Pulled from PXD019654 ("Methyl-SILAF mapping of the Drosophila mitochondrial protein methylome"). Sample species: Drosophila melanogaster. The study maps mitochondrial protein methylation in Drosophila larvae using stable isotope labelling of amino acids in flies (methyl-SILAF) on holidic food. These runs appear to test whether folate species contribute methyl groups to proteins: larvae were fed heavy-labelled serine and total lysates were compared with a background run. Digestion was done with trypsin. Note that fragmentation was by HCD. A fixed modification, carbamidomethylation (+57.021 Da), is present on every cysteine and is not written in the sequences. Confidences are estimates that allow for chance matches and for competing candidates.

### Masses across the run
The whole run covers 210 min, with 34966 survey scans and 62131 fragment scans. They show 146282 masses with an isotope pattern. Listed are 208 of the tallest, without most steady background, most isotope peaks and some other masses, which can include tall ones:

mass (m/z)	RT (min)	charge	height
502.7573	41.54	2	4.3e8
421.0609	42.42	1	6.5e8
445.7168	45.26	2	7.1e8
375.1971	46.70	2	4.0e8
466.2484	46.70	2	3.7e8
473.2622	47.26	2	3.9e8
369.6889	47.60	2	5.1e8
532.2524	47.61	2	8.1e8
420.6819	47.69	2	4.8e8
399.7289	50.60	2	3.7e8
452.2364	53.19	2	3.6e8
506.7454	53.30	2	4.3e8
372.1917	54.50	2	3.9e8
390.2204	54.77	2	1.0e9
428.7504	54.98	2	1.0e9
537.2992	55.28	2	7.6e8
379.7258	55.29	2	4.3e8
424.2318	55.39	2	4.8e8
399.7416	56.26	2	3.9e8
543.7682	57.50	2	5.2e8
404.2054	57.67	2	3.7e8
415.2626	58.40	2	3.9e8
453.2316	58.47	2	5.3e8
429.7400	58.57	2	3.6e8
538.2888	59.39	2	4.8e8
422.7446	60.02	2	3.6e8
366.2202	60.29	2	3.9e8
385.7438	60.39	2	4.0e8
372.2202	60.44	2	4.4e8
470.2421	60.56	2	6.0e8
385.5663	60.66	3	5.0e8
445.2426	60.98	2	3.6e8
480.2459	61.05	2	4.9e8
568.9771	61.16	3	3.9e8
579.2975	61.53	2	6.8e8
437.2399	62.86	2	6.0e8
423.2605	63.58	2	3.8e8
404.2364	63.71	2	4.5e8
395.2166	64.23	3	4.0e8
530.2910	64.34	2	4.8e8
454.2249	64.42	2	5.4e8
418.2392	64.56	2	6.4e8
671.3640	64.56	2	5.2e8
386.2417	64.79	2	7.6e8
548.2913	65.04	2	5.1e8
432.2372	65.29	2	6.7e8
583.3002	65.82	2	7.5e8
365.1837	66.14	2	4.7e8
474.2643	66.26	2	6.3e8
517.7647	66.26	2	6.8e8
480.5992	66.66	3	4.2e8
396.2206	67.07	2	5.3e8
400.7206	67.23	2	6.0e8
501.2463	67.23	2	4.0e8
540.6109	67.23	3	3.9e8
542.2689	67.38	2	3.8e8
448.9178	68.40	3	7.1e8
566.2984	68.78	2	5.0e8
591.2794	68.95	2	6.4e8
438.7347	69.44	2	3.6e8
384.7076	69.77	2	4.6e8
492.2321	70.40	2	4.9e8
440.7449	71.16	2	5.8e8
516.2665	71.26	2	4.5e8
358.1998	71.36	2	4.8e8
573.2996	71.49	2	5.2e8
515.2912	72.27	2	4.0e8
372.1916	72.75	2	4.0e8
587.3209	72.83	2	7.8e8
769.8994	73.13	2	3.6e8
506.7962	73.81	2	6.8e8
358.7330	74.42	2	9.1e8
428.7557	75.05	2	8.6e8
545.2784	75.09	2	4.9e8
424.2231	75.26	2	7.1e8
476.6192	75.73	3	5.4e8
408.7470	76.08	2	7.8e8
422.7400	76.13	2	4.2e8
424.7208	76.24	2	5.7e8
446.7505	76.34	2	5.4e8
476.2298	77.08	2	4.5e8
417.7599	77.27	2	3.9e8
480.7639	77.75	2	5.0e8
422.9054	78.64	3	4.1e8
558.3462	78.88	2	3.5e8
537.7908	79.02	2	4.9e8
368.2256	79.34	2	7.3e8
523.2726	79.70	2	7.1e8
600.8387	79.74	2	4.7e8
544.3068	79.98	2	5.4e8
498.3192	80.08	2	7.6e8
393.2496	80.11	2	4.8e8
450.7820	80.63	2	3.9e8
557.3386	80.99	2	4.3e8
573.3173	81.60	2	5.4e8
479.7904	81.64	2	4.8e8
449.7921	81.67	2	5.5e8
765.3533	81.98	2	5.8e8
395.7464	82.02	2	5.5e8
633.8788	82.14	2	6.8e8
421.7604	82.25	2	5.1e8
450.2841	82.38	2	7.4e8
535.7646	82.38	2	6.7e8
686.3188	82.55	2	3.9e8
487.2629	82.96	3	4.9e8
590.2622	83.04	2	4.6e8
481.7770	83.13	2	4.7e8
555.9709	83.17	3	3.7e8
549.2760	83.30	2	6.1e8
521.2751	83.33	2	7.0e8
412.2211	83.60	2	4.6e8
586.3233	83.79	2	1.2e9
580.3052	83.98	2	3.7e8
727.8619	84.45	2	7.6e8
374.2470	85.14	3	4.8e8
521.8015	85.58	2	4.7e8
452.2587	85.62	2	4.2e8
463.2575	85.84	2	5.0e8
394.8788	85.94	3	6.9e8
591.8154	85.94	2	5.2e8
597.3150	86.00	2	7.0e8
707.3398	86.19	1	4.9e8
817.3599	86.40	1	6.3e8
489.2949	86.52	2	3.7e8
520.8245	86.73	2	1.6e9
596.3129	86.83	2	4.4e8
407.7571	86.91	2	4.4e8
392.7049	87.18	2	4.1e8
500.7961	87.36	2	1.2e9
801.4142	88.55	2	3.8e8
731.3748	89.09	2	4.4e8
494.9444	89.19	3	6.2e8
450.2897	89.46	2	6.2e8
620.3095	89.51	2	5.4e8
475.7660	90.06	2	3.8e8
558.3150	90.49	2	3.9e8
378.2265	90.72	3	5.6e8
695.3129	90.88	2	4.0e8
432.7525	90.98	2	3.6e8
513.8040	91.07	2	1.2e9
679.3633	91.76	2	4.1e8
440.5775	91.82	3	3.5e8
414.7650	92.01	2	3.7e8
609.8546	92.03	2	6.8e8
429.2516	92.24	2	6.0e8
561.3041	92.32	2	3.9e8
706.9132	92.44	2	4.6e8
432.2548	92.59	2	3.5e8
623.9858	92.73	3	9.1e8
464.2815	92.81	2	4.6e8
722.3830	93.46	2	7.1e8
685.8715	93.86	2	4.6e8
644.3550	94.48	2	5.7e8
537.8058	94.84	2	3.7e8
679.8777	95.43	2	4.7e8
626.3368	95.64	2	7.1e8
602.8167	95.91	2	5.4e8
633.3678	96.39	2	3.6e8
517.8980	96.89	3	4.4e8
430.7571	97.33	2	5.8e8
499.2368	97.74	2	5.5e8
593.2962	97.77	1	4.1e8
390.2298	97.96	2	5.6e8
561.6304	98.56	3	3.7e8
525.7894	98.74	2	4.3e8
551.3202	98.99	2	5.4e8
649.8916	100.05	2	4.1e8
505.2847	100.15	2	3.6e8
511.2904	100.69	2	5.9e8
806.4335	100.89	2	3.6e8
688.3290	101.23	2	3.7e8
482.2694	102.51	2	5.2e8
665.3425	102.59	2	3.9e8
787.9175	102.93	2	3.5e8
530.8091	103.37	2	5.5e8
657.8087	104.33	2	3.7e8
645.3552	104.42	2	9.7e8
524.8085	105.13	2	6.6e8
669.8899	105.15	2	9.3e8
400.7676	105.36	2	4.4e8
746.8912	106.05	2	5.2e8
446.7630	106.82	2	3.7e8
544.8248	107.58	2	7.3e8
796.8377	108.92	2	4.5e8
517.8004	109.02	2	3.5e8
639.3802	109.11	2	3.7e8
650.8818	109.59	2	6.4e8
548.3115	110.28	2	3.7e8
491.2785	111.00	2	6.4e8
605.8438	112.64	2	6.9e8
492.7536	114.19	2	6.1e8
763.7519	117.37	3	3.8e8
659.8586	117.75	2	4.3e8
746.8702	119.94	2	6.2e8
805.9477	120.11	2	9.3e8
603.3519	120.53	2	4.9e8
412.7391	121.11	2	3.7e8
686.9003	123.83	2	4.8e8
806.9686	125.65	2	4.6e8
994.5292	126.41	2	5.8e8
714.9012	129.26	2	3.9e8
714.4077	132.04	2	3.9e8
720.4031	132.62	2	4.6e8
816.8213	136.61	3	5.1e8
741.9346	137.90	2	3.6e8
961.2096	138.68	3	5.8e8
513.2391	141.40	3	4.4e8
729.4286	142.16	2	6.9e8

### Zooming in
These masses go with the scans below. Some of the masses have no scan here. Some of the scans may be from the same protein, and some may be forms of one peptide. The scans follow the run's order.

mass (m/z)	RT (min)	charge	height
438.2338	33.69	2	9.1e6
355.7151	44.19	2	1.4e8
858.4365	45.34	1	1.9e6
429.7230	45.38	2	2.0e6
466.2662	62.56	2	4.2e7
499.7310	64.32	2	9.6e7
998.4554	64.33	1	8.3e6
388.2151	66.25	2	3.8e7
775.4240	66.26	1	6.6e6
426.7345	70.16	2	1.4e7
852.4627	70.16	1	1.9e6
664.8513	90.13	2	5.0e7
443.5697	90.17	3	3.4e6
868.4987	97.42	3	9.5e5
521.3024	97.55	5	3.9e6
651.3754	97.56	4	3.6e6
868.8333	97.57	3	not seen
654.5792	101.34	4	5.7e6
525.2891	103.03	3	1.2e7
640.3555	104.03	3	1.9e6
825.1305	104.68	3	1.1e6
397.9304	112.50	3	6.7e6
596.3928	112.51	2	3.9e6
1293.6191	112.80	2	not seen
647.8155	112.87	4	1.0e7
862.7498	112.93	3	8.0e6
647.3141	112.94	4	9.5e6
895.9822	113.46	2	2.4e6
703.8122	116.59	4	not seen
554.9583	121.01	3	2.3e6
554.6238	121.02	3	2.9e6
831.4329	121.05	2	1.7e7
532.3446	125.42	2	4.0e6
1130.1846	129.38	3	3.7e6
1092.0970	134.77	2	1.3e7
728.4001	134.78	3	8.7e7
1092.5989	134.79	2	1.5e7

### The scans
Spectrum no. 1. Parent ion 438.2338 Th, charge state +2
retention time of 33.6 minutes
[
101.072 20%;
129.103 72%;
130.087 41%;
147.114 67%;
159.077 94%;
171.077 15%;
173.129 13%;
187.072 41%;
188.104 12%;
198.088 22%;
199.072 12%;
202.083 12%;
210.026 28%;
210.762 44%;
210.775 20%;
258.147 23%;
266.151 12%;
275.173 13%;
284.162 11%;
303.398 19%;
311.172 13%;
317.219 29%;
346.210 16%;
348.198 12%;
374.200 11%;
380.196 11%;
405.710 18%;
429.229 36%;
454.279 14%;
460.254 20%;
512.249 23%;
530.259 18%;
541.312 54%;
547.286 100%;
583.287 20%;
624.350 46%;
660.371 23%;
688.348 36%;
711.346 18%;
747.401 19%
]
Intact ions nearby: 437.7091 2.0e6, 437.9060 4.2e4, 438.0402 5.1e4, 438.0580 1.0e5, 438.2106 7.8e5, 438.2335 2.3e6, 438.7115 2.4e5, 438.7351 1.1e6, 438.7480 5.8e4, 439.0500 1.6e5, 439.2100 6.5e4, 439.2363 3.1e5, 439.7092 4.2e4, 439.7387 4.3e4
Ions assigned: 147.11 y1; 275.17 y2; 346.21 y3; 460.25 y4; 547.29 y5; 660.37 y6; 747.40 y7; 530.26 b5; 129.10 y1-H2O; 130.09 y1-NH3; 258.15 y2-NH3; 198.09 b2-H2O; 199.07 b2-NH3; 311.17 b3-H2O; 512.25 b5-H2O; 583.29 b6-H2O; 711.35 b7-H2O; 101.07 a1; 188.10 a2; 429.23 parent-H2O++; 202.08 int SN
Sequence: QSISNAQK, firm, 99%
Likely co-fragmented peptide: DAM(ox)SHGLK, charge 2, m/z 437.71; its peaks: 187.07 b2; 317.22 y3; 454.28 y4; 541.31 y5; 688.35 y6

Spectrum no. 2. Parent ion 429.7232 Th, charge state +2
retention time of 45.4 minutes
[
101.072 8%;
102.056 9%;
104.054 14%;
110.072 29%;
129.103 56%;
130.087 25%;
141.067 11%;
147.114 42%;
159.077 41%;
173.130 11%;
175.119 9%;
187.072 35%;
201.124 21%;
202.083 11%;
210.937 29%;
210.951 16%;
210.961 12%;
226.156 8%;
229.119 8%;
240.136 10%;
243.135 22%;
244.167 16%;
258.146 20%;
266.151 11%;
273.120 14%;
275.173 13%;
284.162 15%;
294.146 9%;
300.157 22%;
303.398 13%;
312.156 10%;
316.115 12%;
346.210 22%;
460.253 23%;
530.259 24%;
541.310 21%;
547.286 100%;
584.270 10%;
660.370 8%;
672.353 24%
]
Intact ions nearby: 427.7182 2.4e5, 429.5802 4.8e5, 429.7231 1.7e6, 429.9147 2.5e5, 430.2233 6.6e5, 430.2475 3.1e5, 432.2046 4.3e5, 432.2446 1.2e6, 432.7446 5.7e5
Relative to scan 1, the neutral mass is about 17.02 Da lighter. Shared peaks include scan 1's y1, y2, y3, y4, y5 and y6.
Ions assigned: 147.11 y1; 275.17 y2; 346.21 y3; 460.25 y4; 547.29 y5; 660.37 y6; 312.16 b3; 584.27 b6; 129.10 y1-H2O; 130.09 y1-NH3; 258.15 y2-NH3; 530.26 y5-NH3; 294.15 b3-H2O; 284.16 a3; 273.12 int SNA; 101.07 immonium Q
Sequence: (pyro)-QSISNAQK, firm, 99%

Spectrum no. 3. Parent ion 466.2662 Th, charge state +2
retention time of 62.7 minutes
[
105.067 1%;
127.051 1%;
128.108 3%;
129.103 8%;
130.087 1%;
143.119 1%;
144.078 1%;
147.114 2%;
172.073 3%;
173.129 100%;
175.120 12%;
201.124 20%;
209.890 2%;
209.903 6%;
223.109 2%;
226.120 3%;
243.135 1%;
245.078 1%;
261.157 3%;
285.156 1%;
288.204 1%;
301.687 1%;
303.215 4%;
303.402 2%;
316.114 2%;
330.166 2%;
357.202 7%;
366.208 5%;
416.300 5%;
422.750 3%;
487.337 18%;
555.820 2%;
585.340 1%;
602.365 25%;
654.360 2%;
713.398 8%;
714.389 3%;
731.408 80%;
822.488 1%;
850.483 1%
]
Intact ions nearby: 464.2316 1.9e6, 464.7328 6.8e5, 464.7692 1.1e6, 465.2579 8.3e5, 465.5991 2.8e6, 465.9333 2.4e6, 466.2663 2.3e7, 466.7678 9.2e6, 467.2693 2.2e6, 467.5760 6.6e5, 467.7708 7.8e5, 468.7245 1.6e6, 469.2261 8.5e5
Ions assigned: 175.12 y1; 303.22 y2; 416.30 y3; 487.34 y4; 602.37 y5; 301.69 y5++; 731.41 y6; 366.21 y6++; 422.75 y7++; 201.12 b2; 330.17 b3; 585.34 y5-NH3; 713.40 y6-H2O; 357.20 y6-H2O++; 173.13 a2; 243.14 int IE; 245.08 int ED; 316.11 int EDA
Sequence: SIEDAIKR, good, 95%

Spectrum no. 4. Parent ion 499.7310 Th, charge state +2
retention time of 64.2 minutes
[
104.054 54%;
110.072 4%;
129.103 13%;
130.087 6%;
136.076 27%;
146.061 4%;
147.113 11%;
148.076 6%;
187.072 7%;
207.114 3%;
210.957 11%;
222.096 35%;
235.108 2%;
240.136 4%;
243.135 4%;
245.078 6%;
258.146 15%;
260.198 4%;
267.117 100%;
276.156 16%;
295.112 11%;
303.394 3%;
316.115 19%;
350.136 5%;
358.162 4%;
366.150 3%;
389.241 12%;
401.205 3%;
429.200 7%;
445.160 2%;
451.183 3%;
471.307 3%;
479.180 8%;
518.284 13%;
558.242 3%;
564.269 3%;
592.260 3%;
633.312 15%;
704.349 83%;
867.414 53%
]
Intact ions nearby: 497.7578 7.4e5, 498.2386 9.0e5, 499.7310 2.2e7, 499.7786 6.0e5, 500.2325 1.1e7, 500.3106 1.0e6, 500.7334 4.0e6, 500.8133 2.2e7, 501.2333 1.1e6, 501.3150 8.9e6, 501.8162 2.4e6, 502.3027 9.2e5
Ions assigned: 147.11 y1; 276.16 y2; 389.24 y3; 518.28 y4; 633.31 y5; 704.35 y6; 867.41 y7; 295.11 b2; 366.15 b3; 129.10 y1-H2O; 130.09 y1-NH3; 258.15 y2-H2O; 267.12 a2; 187.07 int AD; 207.11 int YA-CO; 235.11 int YA; 243.14 int EI; 245.08 int DE; 316.12 int ADE; 350.14 int YAD; 358.16 int DEI; 429.20 int ADEI; 479.18 int YADE; 104.05 immonium M; 136.08 immonium Y
Sequence: MYADEIEK, firm, 99%

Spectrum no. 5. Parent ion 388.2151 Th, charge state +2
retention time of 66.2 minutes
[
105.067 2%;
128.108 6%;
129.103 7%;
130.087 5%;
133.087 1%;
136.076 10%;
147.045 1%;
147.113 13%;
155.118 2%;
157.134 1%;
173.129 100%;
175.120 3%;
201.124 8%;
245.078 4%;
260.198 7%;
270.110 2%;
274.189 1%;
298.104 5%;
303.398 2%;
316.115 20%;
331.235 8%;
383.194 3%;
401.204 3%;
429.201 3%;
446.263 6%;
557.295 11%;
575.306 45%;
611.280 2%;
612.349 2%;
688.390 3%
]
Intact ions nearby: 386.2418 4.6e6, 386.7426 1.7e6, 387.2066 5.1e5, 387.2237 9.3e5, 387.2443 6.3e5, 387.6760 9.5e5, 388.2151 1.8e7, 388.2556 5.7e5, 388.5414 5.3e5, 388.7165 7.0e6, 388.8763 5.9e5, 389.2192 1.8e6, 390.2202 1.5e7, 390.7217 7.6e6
Against scan 3, the neutral mass is about 156.10 Da lighter. Shared peaks include scan 3's b2. Moved by the same mass: that scan's y2 to 147.11 (y1 here), y3 to 260.20 (y2 here), y4 to 331.24 (y3 here), y5 to 446.26 (y4 here), y6 to 575.31 (y5 here).
Ions assigned: 147.11 y1; 260.20 y2; 331.24 y3; 446.26 y4; 575.31 y5; 688.39 y6; 201.12 b2; 129.10 y1-H2O; 130.09 y1-NH3; 557.30 y5-H2O; 173.13 a2; 245.08 int ED; 298.10 int EDA-H2O; 316.12 int EDA; 429.20 int IEDA
Sequence: SIEDAIK, good, 95%

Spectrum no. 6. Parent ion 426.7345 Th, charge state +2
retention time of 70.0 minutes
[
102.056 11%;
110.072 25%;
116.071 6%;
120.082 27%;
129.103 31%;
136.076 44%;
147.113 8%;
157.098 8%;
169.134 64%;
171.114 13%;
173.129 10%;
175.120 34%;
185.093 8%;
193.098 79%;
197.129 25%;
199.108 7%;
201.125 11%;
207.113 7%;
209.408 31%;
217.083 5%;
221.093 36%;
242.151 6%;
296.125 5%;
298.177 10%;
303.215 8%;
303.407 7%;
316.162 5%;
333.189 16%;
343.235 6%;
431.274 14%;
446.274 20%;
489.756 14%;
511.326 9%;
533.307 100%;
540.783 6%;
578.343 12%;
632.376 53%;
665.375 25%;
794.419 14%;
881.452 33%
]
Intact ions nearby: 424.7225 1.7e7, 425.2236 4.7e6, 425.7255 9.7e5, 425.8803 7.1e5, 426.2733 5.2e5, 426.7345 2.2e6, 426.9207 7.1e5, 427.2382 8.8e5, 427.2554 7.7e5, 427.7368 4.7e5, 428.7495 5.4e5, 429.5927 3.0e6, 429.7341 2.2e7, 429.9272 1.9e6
Ions assigned: 175.12 y1; 333.19 y3; 446.27 y4; 533.31 y5; 632.38 y6; 221.09 b2; 316.16 y3-NH3; 193.10 a2; 173.13 int SL-CO; 201.13 int SL; 136.08 immonium Y
Sequence: GYVSLTGR, firm, 99%

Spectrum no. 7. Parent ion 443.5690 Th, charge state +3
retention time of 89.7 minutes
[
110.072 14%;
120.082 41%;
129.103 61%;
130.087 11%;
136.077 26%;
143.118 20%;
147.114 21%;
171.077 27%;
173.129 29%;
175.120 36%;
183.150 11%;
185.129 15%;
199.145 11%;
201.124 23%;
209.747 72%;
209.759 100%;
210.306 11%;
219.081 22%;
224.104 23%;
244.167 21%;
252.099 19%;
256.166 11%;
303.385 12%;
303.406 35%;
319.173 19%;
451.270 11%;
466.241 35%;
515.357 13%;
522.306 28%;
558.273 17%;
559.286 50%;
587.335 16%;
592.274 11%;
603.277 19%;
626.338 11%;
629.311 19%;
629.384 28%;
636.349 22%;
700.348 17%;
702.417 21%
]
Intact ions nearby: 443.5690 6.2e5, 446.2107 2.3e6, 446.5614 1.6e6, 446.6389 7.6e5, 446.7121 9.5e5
Ions assigned: 147.11 y1; 244.17 y2; 558.27 y5; 629.31 y6; 700.35 y7; 201.12 b2; 129.10 y1-H2O; 130.09 y1-NH3; 173.13 a2
Sequence: TVSDILAAGPCPK, firm, 99%

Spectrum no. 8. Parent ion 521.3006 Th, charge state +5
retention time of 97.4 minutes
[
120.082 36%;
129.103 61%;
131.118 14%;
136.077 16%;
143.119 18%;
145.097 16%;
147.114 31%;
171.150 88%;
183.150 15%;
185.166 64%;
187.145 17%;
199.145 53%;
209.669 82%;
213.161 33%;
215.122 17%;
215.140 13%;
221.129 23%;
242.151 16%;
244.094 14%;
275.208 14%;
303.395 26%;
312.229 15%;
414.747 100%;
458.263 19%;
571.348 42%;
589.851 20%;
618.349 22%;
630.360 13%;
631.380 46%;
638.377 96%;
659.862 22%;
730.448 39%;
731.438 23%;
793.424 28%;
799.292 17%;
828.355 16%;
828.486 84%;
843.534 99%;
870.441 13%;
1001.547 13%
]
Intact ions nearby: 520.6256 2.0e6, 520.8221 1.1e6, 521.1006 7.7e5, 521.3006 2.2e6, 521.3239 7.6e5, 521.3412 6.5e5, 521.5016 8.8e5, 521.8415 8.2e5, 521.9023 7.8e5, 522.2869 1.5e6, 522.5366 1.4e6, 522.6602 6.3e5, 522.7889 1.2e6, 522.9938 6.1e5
Ions assigned: 147.11 y1; 275.21 y2; 589.85 y10++; 638.38 y11++; 458.26 b4; 571.35 b5; 129.10 y1-H2O; 828.49 y7-NH3; 414.75 y7-NH3++; 244.09 int GGE
Sequence: SKEIIITAGGENIPPVHIENTIKK isolated at M+1, good, 85%; or other, speculative, 15%

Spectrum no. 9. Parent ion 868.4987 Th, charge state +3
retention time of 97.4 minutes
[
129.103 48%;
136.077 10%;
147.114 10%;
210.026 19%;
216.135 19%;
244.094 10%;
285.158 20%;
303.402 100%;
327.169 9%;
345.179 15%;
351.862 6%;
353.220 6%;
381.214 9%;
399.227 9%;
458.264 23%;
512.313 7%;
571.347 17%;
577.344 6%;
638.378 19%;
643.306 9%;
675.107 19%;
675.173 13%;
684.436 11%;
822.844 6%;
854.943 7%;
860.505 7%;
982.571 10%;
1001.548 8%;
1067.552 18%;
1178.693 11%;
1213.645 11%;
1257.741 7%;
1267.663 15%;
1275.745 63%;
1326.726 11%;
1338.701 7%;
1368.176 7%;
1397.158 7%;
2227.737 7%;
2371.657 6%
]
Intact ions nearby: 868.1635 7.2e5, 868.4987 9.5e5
Ions assigned: 147.11 y1; 982.57 y8; 1178.69 y10; 1275.75 y11; 638.38 y11++; 216.14 b2; 345.18 b3; 458.26 b4; 571.35 b5; 684.44 b6; 1213.65 b12; 1326.73 b13; 129.10 y1-H2O; 327.17 b3-H2O; 244.09 int GGE
Sequence: SKEIIITAGGENIPPVHIENTIKK isolated at M+2, good, 90%

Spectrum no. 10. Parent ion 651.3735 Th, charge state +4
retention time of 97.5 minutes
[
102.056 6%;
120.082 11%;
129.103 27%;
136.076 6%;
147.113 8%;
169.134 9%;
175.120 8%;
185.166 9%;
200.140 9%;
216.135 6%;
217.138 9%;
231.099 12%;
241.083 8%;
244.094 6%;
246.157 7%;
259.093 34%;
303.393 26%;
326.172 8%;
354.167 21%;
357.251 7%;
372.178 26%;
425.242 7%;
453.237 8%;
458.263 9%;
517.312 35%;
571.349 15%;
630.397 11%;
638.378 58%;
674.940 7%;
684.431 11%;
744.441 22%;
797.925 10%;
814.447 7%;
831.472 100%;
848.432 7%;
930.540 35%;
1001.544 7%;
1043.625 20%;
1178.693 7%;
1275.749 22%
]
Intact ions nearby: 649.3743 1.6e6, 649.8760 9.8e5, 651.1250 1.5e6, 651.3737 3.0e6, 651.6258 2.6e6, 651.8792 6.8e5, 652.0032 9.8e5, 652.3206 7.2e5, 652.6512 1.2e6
Ions assigned: 147.11 y1; 1178.69 y10; 1275.75 y11; 638.38 y11++; 216.14 b2; 458.26 b4; 571.35 b5; 684.43 b6; 129.10 y1-H2O; 244.09 int GGE; 102.06 immonium E
Sequence: SKEIIITAGGENIPPVHIENTIKK isolated at M+1, good, 85%; or SKEIIITAGGEN(deam)IPPVHIENTIKK, speculative, 5%
Deamidation and a 13C precursor both add about 1 Da.

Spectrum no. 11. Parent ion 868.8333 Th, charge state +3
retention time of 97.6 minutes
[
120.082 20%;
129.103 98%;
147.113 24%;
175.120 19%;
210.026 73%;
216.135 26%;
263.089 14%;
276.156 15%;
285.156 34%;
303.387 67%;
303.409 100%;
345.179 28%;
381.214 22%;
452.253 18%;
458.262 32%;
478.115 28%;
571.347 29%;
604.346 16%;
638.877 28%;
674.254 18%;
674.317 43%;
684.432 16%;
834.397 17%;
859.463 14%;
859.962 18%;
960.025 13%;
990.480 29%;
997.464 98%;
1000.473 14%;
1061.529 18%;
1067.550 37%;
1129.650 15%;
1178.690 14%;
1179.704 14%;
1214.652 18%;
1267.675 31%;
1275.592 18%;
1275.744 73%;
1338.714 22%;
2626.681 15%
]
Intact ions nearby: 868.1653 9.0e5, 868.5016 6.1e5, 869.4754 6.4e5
Ions assigned: 147.11 y1; 1178.69 y10; 1275.74 y11; 216.14 b2; 345.18 b3; 458.26 b4; 571.35 b5; 684.43 b6; 129.10 y1-H2O; 1179.70 y10 iso1
Sequence: SKEIIITAGGENIPPVHIENTIKK isolated at M+3, tentative, 45%; or SKEIIITAGGEN(deam)IPPVHIENTIKK isolated at M+2, tentative, 40%
Deamidation and a 13C precursor both add about 1 Da.

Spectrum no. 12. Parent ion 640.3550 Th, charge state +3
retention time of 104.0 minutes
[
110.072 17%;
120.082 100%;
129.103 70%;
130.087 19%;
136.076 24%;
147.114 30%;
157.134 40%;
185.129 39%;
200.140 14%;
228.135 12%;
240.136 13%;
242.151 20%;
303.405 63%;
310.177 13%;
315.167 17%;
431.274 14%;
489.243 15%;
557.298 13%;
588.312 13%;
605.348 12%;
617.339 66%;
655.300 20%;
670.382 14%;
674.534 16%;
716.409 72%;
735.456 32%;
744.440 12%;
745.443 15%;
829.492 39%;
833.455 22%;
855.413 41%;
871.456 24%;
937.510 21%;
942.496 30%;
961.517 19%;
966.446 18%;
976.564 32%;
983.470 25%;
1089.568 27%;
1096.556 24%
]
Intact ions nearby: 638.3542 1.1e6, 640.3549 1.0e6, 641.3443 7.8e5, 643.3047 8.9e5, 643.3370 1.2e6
Ions assigned: 147.11 y1; 431.27 y3; 617.34 y5; 716.41 y6; 829.49 y7; 976.56 y8; 557.30 b5; 670.38 b6; 871.46 b8; 942.50 b9; 1089.57 b10; 129.10 y1-H2O; 130.09 y1-NH3; 240.14 b2-H2O; 157.13 int AI-CO; 185.13 int AI; 315.17 int ISN; 120.08 immonium F
Sequence: KELDAISNAFLVGEQRK isolated at M+1, firm, 99%

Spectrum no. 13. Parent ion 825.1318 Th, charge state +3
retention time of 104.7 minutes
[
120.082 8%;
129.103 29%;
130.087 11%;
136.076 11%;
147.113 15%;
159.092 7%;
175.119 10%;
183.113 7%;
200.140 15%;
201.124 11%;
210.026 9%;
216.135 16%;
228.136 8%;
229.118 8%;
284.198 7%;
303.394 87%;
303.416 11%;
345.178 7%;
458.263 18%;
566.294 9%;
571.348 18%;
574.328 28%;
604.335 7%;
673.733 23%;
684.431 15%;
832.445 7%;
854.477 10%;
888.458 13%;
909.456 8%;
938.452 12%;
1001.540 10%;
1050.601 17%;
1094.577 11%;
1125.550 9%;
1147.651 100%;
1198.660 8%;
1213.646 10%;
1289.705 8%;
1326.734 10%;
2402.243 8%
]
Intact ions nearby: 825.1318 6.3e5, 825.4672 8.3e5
Ions assigned: 147.11 y1; 604.34 y5; 854.48 y7; 1050.60 y9; 1147.65 y10; 574.33 y10++; 216.14 b2; 345.18 b3; 458.26 b4; 571.35 b5; 684.43 b6; 1213.65 b12; 1326.73 b13; 129.10 y1-H2O; 130.09 y1-NH3; 200.14 int NI-CO; 228.14 int NI
Sequence: SKEIIITAGGENIPPVHIENTIK, firm, 99%

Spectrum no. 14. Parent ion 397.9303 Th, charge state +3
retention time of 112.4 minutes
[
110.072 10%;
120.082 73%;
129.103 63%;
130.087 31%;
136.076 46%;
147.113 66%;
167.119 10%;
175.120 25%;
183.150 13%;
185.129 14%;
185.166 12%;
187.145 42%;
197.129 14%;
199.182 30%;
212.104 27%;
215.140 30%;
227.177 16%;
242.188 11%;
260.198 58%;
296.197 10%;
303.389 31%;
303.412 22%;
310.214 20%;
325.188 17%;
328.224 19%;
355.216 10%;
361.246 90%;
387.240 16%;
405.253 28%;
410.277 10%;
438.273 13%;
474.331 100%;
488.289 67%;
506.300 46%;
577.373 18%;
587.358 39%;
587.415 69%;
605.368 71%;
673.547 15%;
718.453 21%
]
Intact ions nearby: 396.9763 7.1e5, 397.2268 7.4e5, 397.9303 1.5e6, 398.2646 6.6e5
Ions assigned: 147.11 y1; 260.20 y2; 361.25 y3; 474.33 y4; 587.42 y5; 405.25 b3; 506.30 b4; 605.37 b5; 718.45 b6; 129.10 y1-H2O; 130.09 y1-NH3; 242.19 y2-H2O; 387.24 b3-H2O; 488.29 b4-H2O; 587.36 b5-H2O; 577.37 a5; 187.15 int LT-CO; 197.13 int LT-H2O; 199.18 int LI-CO; 215.14 int LT; 227.18 int LI; 310.21 int LIT-H2O; 328.22 int LIT; 136.08 immonium Y
Sequence: KYLTVLITLK, firm, 99%

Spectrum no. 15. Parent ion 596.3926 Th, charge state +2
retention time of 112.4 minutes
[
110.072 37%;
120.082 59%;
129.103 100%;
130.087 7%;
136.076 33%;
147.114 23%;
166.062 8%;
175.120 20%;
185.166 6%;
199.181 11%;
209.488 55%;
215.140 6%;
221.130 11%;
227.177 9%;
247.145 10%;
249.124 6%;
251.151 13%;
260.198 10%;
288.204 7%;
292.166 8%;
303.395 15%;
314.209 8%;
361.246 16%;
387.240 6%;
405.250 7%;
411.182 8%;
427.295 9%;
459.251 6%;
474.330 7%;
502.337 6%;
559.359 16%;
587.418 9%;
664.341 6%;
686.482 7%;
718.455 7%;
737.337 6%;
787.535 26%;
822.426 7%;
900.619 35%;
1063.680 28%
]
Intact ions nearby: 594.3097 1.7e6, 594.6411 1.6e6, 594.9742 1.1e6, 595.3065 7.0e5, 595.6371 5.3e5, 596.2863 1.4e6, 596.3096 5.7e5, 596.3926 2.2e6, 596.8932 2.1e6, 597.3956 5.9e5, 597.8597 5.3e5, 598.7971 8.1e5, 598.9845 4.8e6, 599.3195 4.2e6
The same neutral mass as scan 14, at another charge and at about the same time. Recurring here: scan 14's b3, b6, y1, y2, y3, y4 and y5.
Ions assigned: 147.11 y1; 260.20 y2; 361.25 y3; 474.33 y4; 587.42 y5; 686.48 y6; 787.54 y7; 900.62 y8; 1063.68 y9; 292.17 b2; 405.25 b3; 718.46 b6; 129.10 y1-H2O; 130.09 y1-NH3; 387.24 b3-H2O; 314.21 int LTV; 427.30 int LTVL; 136.08 immonium Y
Sequence: KYLTVLITLK, firm, 99%

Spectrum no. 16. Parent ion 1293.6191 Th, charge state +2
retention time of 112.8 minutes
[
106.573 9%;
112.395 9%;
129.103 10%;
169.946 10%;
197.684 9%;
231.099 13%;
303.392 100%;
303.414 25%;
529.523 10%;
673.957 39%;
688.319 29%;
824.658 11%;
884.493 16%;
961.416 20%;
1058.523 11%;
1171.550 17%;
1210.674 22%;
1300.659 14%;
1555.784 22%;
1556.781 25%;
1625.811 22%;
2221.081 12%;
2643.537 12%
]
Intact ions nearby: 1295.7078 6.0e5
Ions assigned: 1058.52 y9; 1300.66 y11; 1625.81 y14; 231.10 b2; 688.32 b6; 961.42 b9; 1171.55 b11; 129.10 y1-H2O
Sequence: TEVDKDSGEPLDELSHESSVWVK, good, 90%

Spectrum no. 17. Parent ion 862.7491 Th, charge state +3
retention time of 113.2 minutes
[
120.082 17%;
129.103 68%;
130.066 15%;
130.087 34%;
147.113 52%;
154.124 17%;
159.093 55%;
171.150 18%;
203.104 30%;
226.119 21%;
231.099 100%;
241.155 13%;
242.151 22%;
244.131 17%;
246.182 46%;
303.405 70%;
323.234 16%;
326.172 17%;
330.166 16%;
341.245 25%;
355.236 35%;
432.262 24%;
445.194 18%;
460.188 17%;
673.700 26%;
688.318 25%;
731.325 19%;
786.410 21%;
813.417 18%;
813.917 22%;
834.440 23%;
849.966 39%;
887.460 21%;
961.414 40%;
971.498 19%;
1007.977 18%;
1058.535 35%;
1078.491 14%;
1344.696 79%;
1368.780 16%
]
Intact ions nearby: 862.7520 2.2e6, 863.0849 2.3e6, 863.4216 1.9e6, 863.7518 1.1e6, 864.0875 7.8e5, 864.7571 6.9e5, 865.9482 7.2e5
Same neutral mass as scan 16, in a different charge state and at about the same time. The peaks in common include that scan's b2, b6, b9 and y9.
Ions assigned: 147.11 y1; 246.18 y2; 432.26 y3; 834.44 y7; 971.50 y8; 1058.54 y9; 813.42 y14++; 231.10 b2; 330.17 b3; 445.19 b4; 688.32 b6; 961.41 b9; 129.10 y1-H2O; 130.09 y1-NH3; 203.10 a2; 244.13 int DK; 326.17 int PLD; 159.09 immonium W; 813.92 y14++ iso1
Sequence: TEVDKDSGEPLDELSHESSVWVK, firm, 99%

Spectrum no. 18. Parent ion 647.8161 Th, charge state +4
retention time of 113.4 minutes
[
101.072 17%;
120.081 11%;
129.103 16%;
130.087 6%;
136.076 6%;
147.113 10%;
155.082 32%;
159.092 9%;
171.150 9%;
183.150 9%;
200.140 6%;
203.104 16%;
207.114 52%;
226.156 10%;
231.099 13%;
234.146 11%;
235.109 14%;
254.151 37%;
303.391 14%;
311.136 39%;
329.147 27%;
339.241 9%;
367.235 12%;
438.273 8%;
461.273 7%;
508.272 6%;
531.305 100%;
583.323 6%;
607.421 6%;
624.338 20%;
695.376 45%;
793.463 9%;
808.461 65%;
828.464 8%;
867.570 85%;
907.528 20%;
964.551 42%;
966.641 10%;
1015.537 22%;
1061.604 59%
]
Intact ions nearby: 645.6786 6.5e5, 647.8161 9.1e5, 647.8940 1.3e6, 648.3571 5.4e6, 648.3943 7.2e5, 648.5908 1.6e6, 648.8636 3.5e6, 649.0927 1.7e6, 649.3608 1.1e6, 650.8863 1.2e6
Ions assigned: nothing assigned
Sequence: unknown

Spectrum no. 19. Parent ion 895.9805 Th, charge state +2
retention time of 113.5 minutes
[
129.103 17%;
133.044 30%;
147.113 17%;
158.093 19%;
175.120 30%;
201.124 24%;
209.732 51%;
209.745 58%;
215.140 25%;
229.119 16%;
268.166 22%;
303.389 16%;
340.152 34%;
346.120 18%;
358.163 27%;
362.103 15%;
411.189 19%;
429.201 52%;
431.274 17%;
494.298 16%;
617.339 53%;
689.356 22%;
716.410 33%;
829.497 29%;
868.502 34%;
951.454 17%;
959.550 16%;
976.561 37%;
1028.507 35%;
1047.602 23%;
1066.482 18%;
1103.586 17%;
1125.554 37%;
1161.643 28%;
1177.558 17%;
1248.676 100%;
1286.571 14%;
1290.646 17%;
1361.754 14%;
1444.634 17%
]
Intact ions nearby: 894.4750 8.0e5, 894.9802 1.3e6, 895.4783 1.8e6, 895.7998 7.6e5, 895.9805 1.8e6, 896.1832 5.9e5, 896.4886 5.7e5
Ions assigned: 147.11 y1; 431.27 y3; 617.34 y5; 716.41 y6; 829.50 y7; 976.56 y8; 1047.60 y9; 1161.64 y10; 1248.68 y11; 1361.75 y12; 358.16 b3; 429.20 b4; 129.10 y1-H2O; 340.15 b3-H2O; 411.19 b4-H2O; 215.14 a2; 201.12 int IS; 229.12 int LD
Sequence: ELDAISNAFLVGEQRK isolated at M+1, firm, 99%

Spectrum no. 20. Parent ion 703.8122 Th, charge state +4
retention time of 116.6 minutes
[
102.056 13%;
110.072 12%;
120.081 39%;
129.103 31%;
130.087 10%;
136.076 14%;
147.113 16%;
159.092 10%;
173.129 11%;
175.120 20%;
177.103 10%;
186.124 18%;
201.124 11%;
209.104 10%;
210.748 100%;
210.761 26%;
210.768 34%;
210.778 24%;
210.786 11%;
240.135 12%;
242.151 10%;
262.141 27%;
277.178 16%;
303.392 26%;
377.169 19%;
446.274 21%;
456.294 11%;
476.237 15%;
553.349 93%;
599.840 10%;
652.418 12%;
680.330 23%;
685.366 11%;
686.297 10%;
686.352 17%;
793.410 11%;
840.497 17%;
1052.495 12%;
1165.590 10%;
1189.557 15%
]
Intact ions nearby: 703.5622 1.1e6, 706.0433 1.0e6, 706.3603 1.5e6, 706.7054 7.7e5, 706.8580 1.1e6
Ions assigned: 147.11 y1; 262.14 y2; 377.17 y3; 476.24 y4; 680.33 y6; 793.41 y7; 1052.50 y10; 1189.56 y11; 129.10 y1-H2O; 130.09 y1-NH3; 240.14 b2-H2O; 686.30 b6-H2O; 102.06 a1; 110.07 immonium H; 120.08 immonium F; 159.09 immonium W
Sequence: EKTEESLDDDCWLHSGDLGFVDDK isolated at M+2, good, 90%

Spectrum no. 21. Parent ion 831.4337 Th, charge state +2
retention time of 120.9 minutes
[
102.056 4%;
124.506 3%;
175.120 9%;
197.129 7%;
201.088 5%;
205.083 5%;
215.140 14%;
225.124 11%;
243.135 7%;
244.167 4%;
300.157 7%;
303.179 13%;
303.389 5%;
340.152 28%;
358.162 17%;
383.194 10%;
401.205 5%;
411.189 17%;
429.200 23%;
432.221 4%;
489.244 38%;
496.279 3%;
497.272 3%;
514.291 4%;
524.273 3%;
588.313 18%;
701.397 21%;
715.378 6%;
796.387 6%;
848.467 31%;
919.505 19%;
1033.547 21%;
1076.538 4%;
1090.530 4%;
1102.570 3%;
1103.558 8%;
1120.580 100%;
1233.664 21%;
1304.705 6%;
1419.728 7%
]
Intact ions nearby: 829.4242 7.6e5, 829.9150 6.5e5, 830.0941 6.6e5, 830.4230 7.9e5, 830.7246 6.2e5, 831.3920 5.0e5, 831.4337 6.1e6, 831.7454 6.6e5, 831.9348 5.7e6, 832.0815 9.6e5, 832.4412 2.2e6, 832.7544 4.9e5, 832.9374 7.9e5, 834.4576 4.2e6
Ions assigned: 175.12 y1; 303.18 y2; 432.22 y3; 489.24 y4; 588.31 y5; 701.40 y6; 848.47 y7; 919.51 y8; 1033.55 y9; 1120.58 y10; 1233.66 y11; 1304.71 y12; 1419.73 y13; 243.14 b2; 358.16 b3; 429.20 b4; 1102.57 y10-H2O; 1103.56 y10-NH3; 225.12 b2-H2O; 340.15 b3-H2O; 411.19 b4-H2O; 524.27 b5-H2O; 796.39 b8-H2O; 102.06 a1; 215.14 a2; 401.21 a4; 300.16 int LDA
Sequence: ELDAISNAFLVGEQR, firm, 99%

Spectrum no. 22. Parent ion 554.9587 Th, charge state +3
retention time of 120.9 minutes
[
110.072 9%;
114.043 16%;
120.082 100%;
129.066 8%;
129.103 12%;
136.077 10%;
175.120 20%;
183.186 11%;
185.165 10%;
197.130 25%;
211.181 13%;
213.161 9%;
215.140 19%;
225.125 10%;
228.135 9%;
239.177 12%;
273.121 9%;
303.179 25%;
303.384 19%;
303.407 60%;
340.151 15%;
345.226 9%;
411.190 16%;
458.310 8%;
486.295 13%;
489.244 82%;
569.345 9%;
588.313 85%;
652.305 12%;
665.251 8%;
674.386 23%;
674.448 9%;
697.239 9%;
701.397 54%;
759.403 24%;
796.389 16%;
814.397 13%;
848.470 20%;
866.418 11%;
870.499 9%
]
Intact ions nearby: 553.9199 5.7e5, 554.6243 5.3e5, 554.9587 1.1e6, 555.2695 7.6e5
Ions assigned: 175.12 y1; 303.18 y2; 489.24 y4; 588.31 y5; 701.40 y6; 848.47 y7; 814.40 b8; 225.13 b2-H2O; 340.15 b3-H2O; 411.19 b4-H2O; 796.39 b8-H2O; 215.14 a2; 185.17 int LV-CO; 213.16 int LV; 273.12 int SNA; 120.08 immonium F
Sequence: ELDAISNAFLVGEQR isolated at M+1, good, 90%

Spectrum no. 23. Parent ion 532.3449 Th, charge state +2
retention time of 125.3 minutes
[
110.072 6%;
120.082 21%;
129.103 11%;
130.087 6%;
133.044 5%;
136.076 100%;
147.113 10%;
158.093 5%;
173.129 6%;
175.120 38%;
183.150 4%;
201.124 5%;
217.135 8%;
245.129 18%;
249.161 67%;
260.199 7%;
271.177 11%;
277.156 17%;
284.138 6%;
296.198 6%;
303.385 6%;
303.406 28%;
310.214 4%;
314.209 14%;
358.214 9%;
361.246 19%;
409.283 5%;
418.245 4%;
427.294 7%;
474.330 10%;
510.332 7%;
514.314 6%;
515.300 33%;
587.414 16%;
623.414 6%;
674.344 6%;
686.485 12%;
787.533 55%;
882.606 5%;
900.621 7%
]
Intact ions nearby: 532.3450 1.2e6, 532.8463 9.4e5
Against scan 14, the neutral mass is about 128.09 Da lighter. The peaks in common include that scan's y1, y2, y3, y4 and y5. Moved by the same mass: scan 14's b3 to 277.16 (b2 here).
Ions assigned: 147.11 y1; 260.20 y2; 361.25 y3; 474.33 y4; 587.41 y5; 686.49 y6; 787.53 y7; 900.62 y8; 277.16 b2; 129.10 y1-H2O; 130.09 y1-NH3; 882.61 y8-H2O; 249.16 a2; 173.13 int TV-CO; 201.12 int TV; 296.20 int LTV-H2O; 314.21 int LTV; 427.29 int LTVL; 136.08 immonium Y
Sequence: YLTVLITLK, firm, 99%

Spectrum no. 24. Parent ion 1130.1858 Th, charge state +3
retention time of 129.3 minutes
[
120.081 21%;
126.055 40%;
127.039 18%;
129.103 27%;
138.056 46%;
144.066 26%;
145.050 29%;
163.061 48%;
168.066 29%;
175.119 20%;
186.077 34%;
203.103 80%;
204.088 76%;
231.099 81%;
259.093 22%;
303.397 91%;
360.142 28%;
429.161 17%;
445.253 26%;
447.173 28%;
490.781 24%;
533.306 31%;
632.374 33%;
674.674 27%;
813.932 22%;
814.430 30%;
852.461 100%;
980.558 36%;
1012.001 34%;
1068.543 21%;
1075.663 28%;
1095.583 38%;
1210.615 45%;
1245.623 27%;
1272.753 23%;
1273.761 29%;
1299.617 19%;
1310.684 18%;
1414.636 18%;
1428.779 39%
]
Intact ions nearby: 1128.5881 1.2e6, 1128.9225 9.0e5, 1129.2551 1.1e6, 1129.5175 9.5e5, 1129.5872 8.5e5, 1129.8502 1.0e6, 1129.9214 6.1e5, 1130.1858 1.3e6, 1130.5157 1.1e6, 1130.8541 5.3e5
Ions assigned: 175.12 y1; 533.31 y5; 632.37 y6; 852.46 y8; 980.56 y9; 490.78 y9++; 1095.58 y10; 1210.62 y11; 813.93 y15++; 1012.00 y19++; 1068.54 y20++; 231.10 b2; 360.14 b3; 447.17 b4; 429.16 b4-H2O; 203.10 a2; 259.09 int EE; 120.08 immonium F; 814.43 y15++ iso1
Sequence: TEESLDDDCWLHSGDLGFVDDKGYVSLTGR isolated at M+2, good, 90%

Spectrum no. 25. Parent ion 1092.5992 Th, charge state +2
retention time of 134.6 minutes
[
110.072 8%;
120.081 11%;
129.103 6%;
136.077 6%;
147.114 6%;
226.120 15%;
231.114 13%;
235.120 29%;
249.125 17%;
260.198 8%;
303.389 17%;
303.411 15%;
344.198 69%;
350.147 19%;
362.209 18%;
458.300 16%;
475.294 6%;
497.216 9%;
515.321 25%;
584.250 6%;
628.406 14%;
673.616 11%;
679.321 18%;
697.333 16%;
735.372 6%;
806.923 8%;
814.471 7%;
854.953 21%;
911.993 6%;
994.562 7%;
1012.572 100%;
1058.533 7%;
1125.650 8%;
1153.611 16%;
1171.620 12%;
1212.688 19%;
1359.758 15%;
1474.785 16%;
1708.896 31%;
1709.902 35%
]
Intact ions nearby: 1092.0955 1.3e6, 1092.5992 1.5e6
Ions assigned: 147.11 y1; 260.20 y2; 458.30 y4; 515.32 y5; 628.41 y6; 814.47 y8; 1012.57 y10; 1125.65 y11; 1212.69 y12; 1359.76 y13; 1474.79 y14; 1708.90 y16; 854.95 y16++; 249.13 b2; 362.21 b3; 475.29 b4; 1058.53 b9; 1171.62 b10; 129.10 y1-H2O; 994.56 y10-H2O; 231.11 b2-H2O; 344.20 b3-H2O; 1153.61 b10-H2O; 235.12 int PH; 350.15 int PHD; 497.22 int PHDF; 584.25 int PHDFS; 697.33 int PHDFSI; 110.07 immonium H; 120.08 immonium F; 1709.90 y16 iso1
Sequence: FTILPHDFSIPTGELGPTLK isolated at M+1, firm, 99%

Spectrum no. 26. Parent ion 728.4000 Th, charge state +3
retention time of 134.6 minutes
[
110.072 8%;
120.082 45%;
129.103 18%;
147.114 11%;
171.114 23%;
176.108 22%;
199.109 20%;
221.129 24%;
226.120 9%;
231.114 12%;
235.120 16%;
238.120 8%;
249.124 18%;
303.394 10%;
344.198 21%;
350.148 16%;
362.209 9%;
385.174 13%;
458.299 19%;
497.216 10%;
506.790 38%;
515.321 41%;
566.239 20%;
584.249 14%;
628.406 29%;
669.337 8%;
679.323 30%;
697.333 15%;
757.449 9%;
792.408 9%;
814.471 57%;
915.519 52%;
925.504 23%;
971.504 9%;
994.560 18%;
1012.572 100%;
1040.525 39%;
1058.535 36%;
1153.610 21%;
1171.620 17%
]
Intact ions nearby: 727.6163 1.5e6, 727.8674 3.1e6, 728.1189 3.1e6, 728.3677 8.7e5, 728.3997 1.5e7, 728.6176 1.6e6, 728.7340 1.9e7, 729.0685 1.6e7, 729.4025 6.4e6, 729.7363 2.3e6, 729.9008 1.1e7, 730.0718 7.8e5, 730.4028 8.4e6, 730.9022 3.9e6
Ions assigned: 147.11 y1; 458.30 y4; 515.32 y5; 628.41 y6; 757.45 y7; 814.47 y8; 915.52 y9; 1012.57 y10; 506.79 y10++; 249.12 b2; 362.21 b3; 971.50 b8; 1058.54 b9; 1171.62 b10; 129.10 y1-H2O; 994.56 y10-H2O; 231.11 b2-H2O; 344.20 b3-H2O; 1040.53 b9-H2O; 1153.61 b10-H2O; 221.13 a2; 171.11 int LG; 199.11 int PT; 235.12 int PH; 350.15 int PHD; 385.17 int PTGE; 497.22 int PHDF; 584.25 int PHDFS; 697.33 int PHDFSI; 110.07 immonium H; 120.08 immonium F
Sequence: FTILPHDFSIPTGELGPTLK, firm, 99%

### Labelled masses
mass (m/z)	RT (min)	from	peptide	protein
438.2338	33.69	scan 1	QSISNAQK	bgm
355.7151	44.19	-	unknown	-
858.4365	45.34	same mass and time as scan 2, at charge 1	(pyro)-QSISNAQK	bgm
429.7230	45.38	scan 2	(pyro)-QSISNAQK	bgm
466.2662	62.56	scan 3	SIEDAIKR	bgm
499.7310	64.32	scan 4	MYADEIEK	bgm
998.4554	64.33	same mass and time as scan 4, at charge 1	MYADEIEK	bgm
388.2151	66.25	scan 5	SIEDAIK	bgm
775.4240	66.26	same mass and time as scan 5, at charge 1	SIEDAIK	bgm
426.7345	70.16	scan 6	GYVSLTGR	bgm
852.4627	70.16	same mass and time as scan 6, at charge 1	GYVSLTGR	bgm
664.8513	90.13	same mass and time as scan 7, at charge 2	TVSDILAAGPCPK	bgm
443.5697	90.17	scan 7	TVSDILAAGPCPK	bgm
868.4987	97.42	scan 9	SKEIIITAGGENIPPVHIENTIKK isolated at M+2	bgm
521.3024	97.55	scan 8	SKEIIITAGGENIPPVHIENTIKK isolated at M+1	bgm
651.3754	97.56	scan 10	SKEIIITAGGENIPPVHIENTIKK isolated at M+1	bgm
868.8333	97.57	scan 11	SKEIIITAGGENIPPVHIENTIKK isolated at M+3 (uncertain)	bgm
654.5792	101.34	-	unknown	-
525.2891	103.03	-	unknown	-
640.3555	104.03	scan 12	KELDAISNAFLVGEQRK isolated at M+1	bgm
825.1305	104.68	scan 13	SKEIIITAGGENIPPVHIENTIK	bgm
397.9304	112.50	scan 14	KYLTVLITLK	bgm
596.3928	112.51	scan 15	KYLTVLITLK	bgm
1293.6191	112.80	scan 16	TEVDKDSGEPLDELSHESSVWVK	bgm
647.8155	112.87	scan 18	unknown	-
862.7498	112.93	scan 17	TEVDKDSGEPLDELSHESSVWVK	bgm
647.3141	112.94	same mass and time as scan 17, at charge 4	TEVDKDSGEPLDELSHESSVWVK	bgm
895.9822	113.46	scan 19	ELDAISNAFLVGEQRK isolated at M+1	bgm
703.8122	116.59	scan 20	EKTEESLDDDCWLHSGDLGFVDDK isolated at M+2	bgm
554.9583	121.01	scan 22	ELDAISNAFLVGEQR isolated at M+1	bgm
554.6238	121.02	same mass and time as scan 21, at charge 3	ELDAISNAFLVGEQR	bgm
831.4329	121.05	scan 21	ELDAISNAFLVGEQR	bgm
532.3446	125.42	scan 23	YLTVLITLK	bgm
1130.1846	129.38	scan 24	TEESLDDDCWLHSGDLGFVDDKGYVSLTGR isolated at M+2	bgm
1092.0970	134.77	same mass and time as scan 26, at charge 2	FTILPHDFSIPTGELGPTLK	bgm
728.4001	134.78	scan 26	FTILPHDFSIPTGELGPTLK	bgm
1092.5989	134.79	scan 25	FTILPHDFSIPTGELGPTLK isolated at M+1	bgm

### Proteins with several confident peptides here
- Scans 1, 2, 3, 4, 5, 6, 7, 8, 9, 10, 11, 12, 13, 14, 15, 16, 17, 19, 20, 21, 22, 23, 24, 25 and 26: 17 peptides of Very long-chain-fatty-acid--CoA ligase bubblegum (bgm, Q9V3S9). These scans cover residues 479-582, 590-602, 606-613, 617-624, 628-647 and 656-663 of its 666 residues.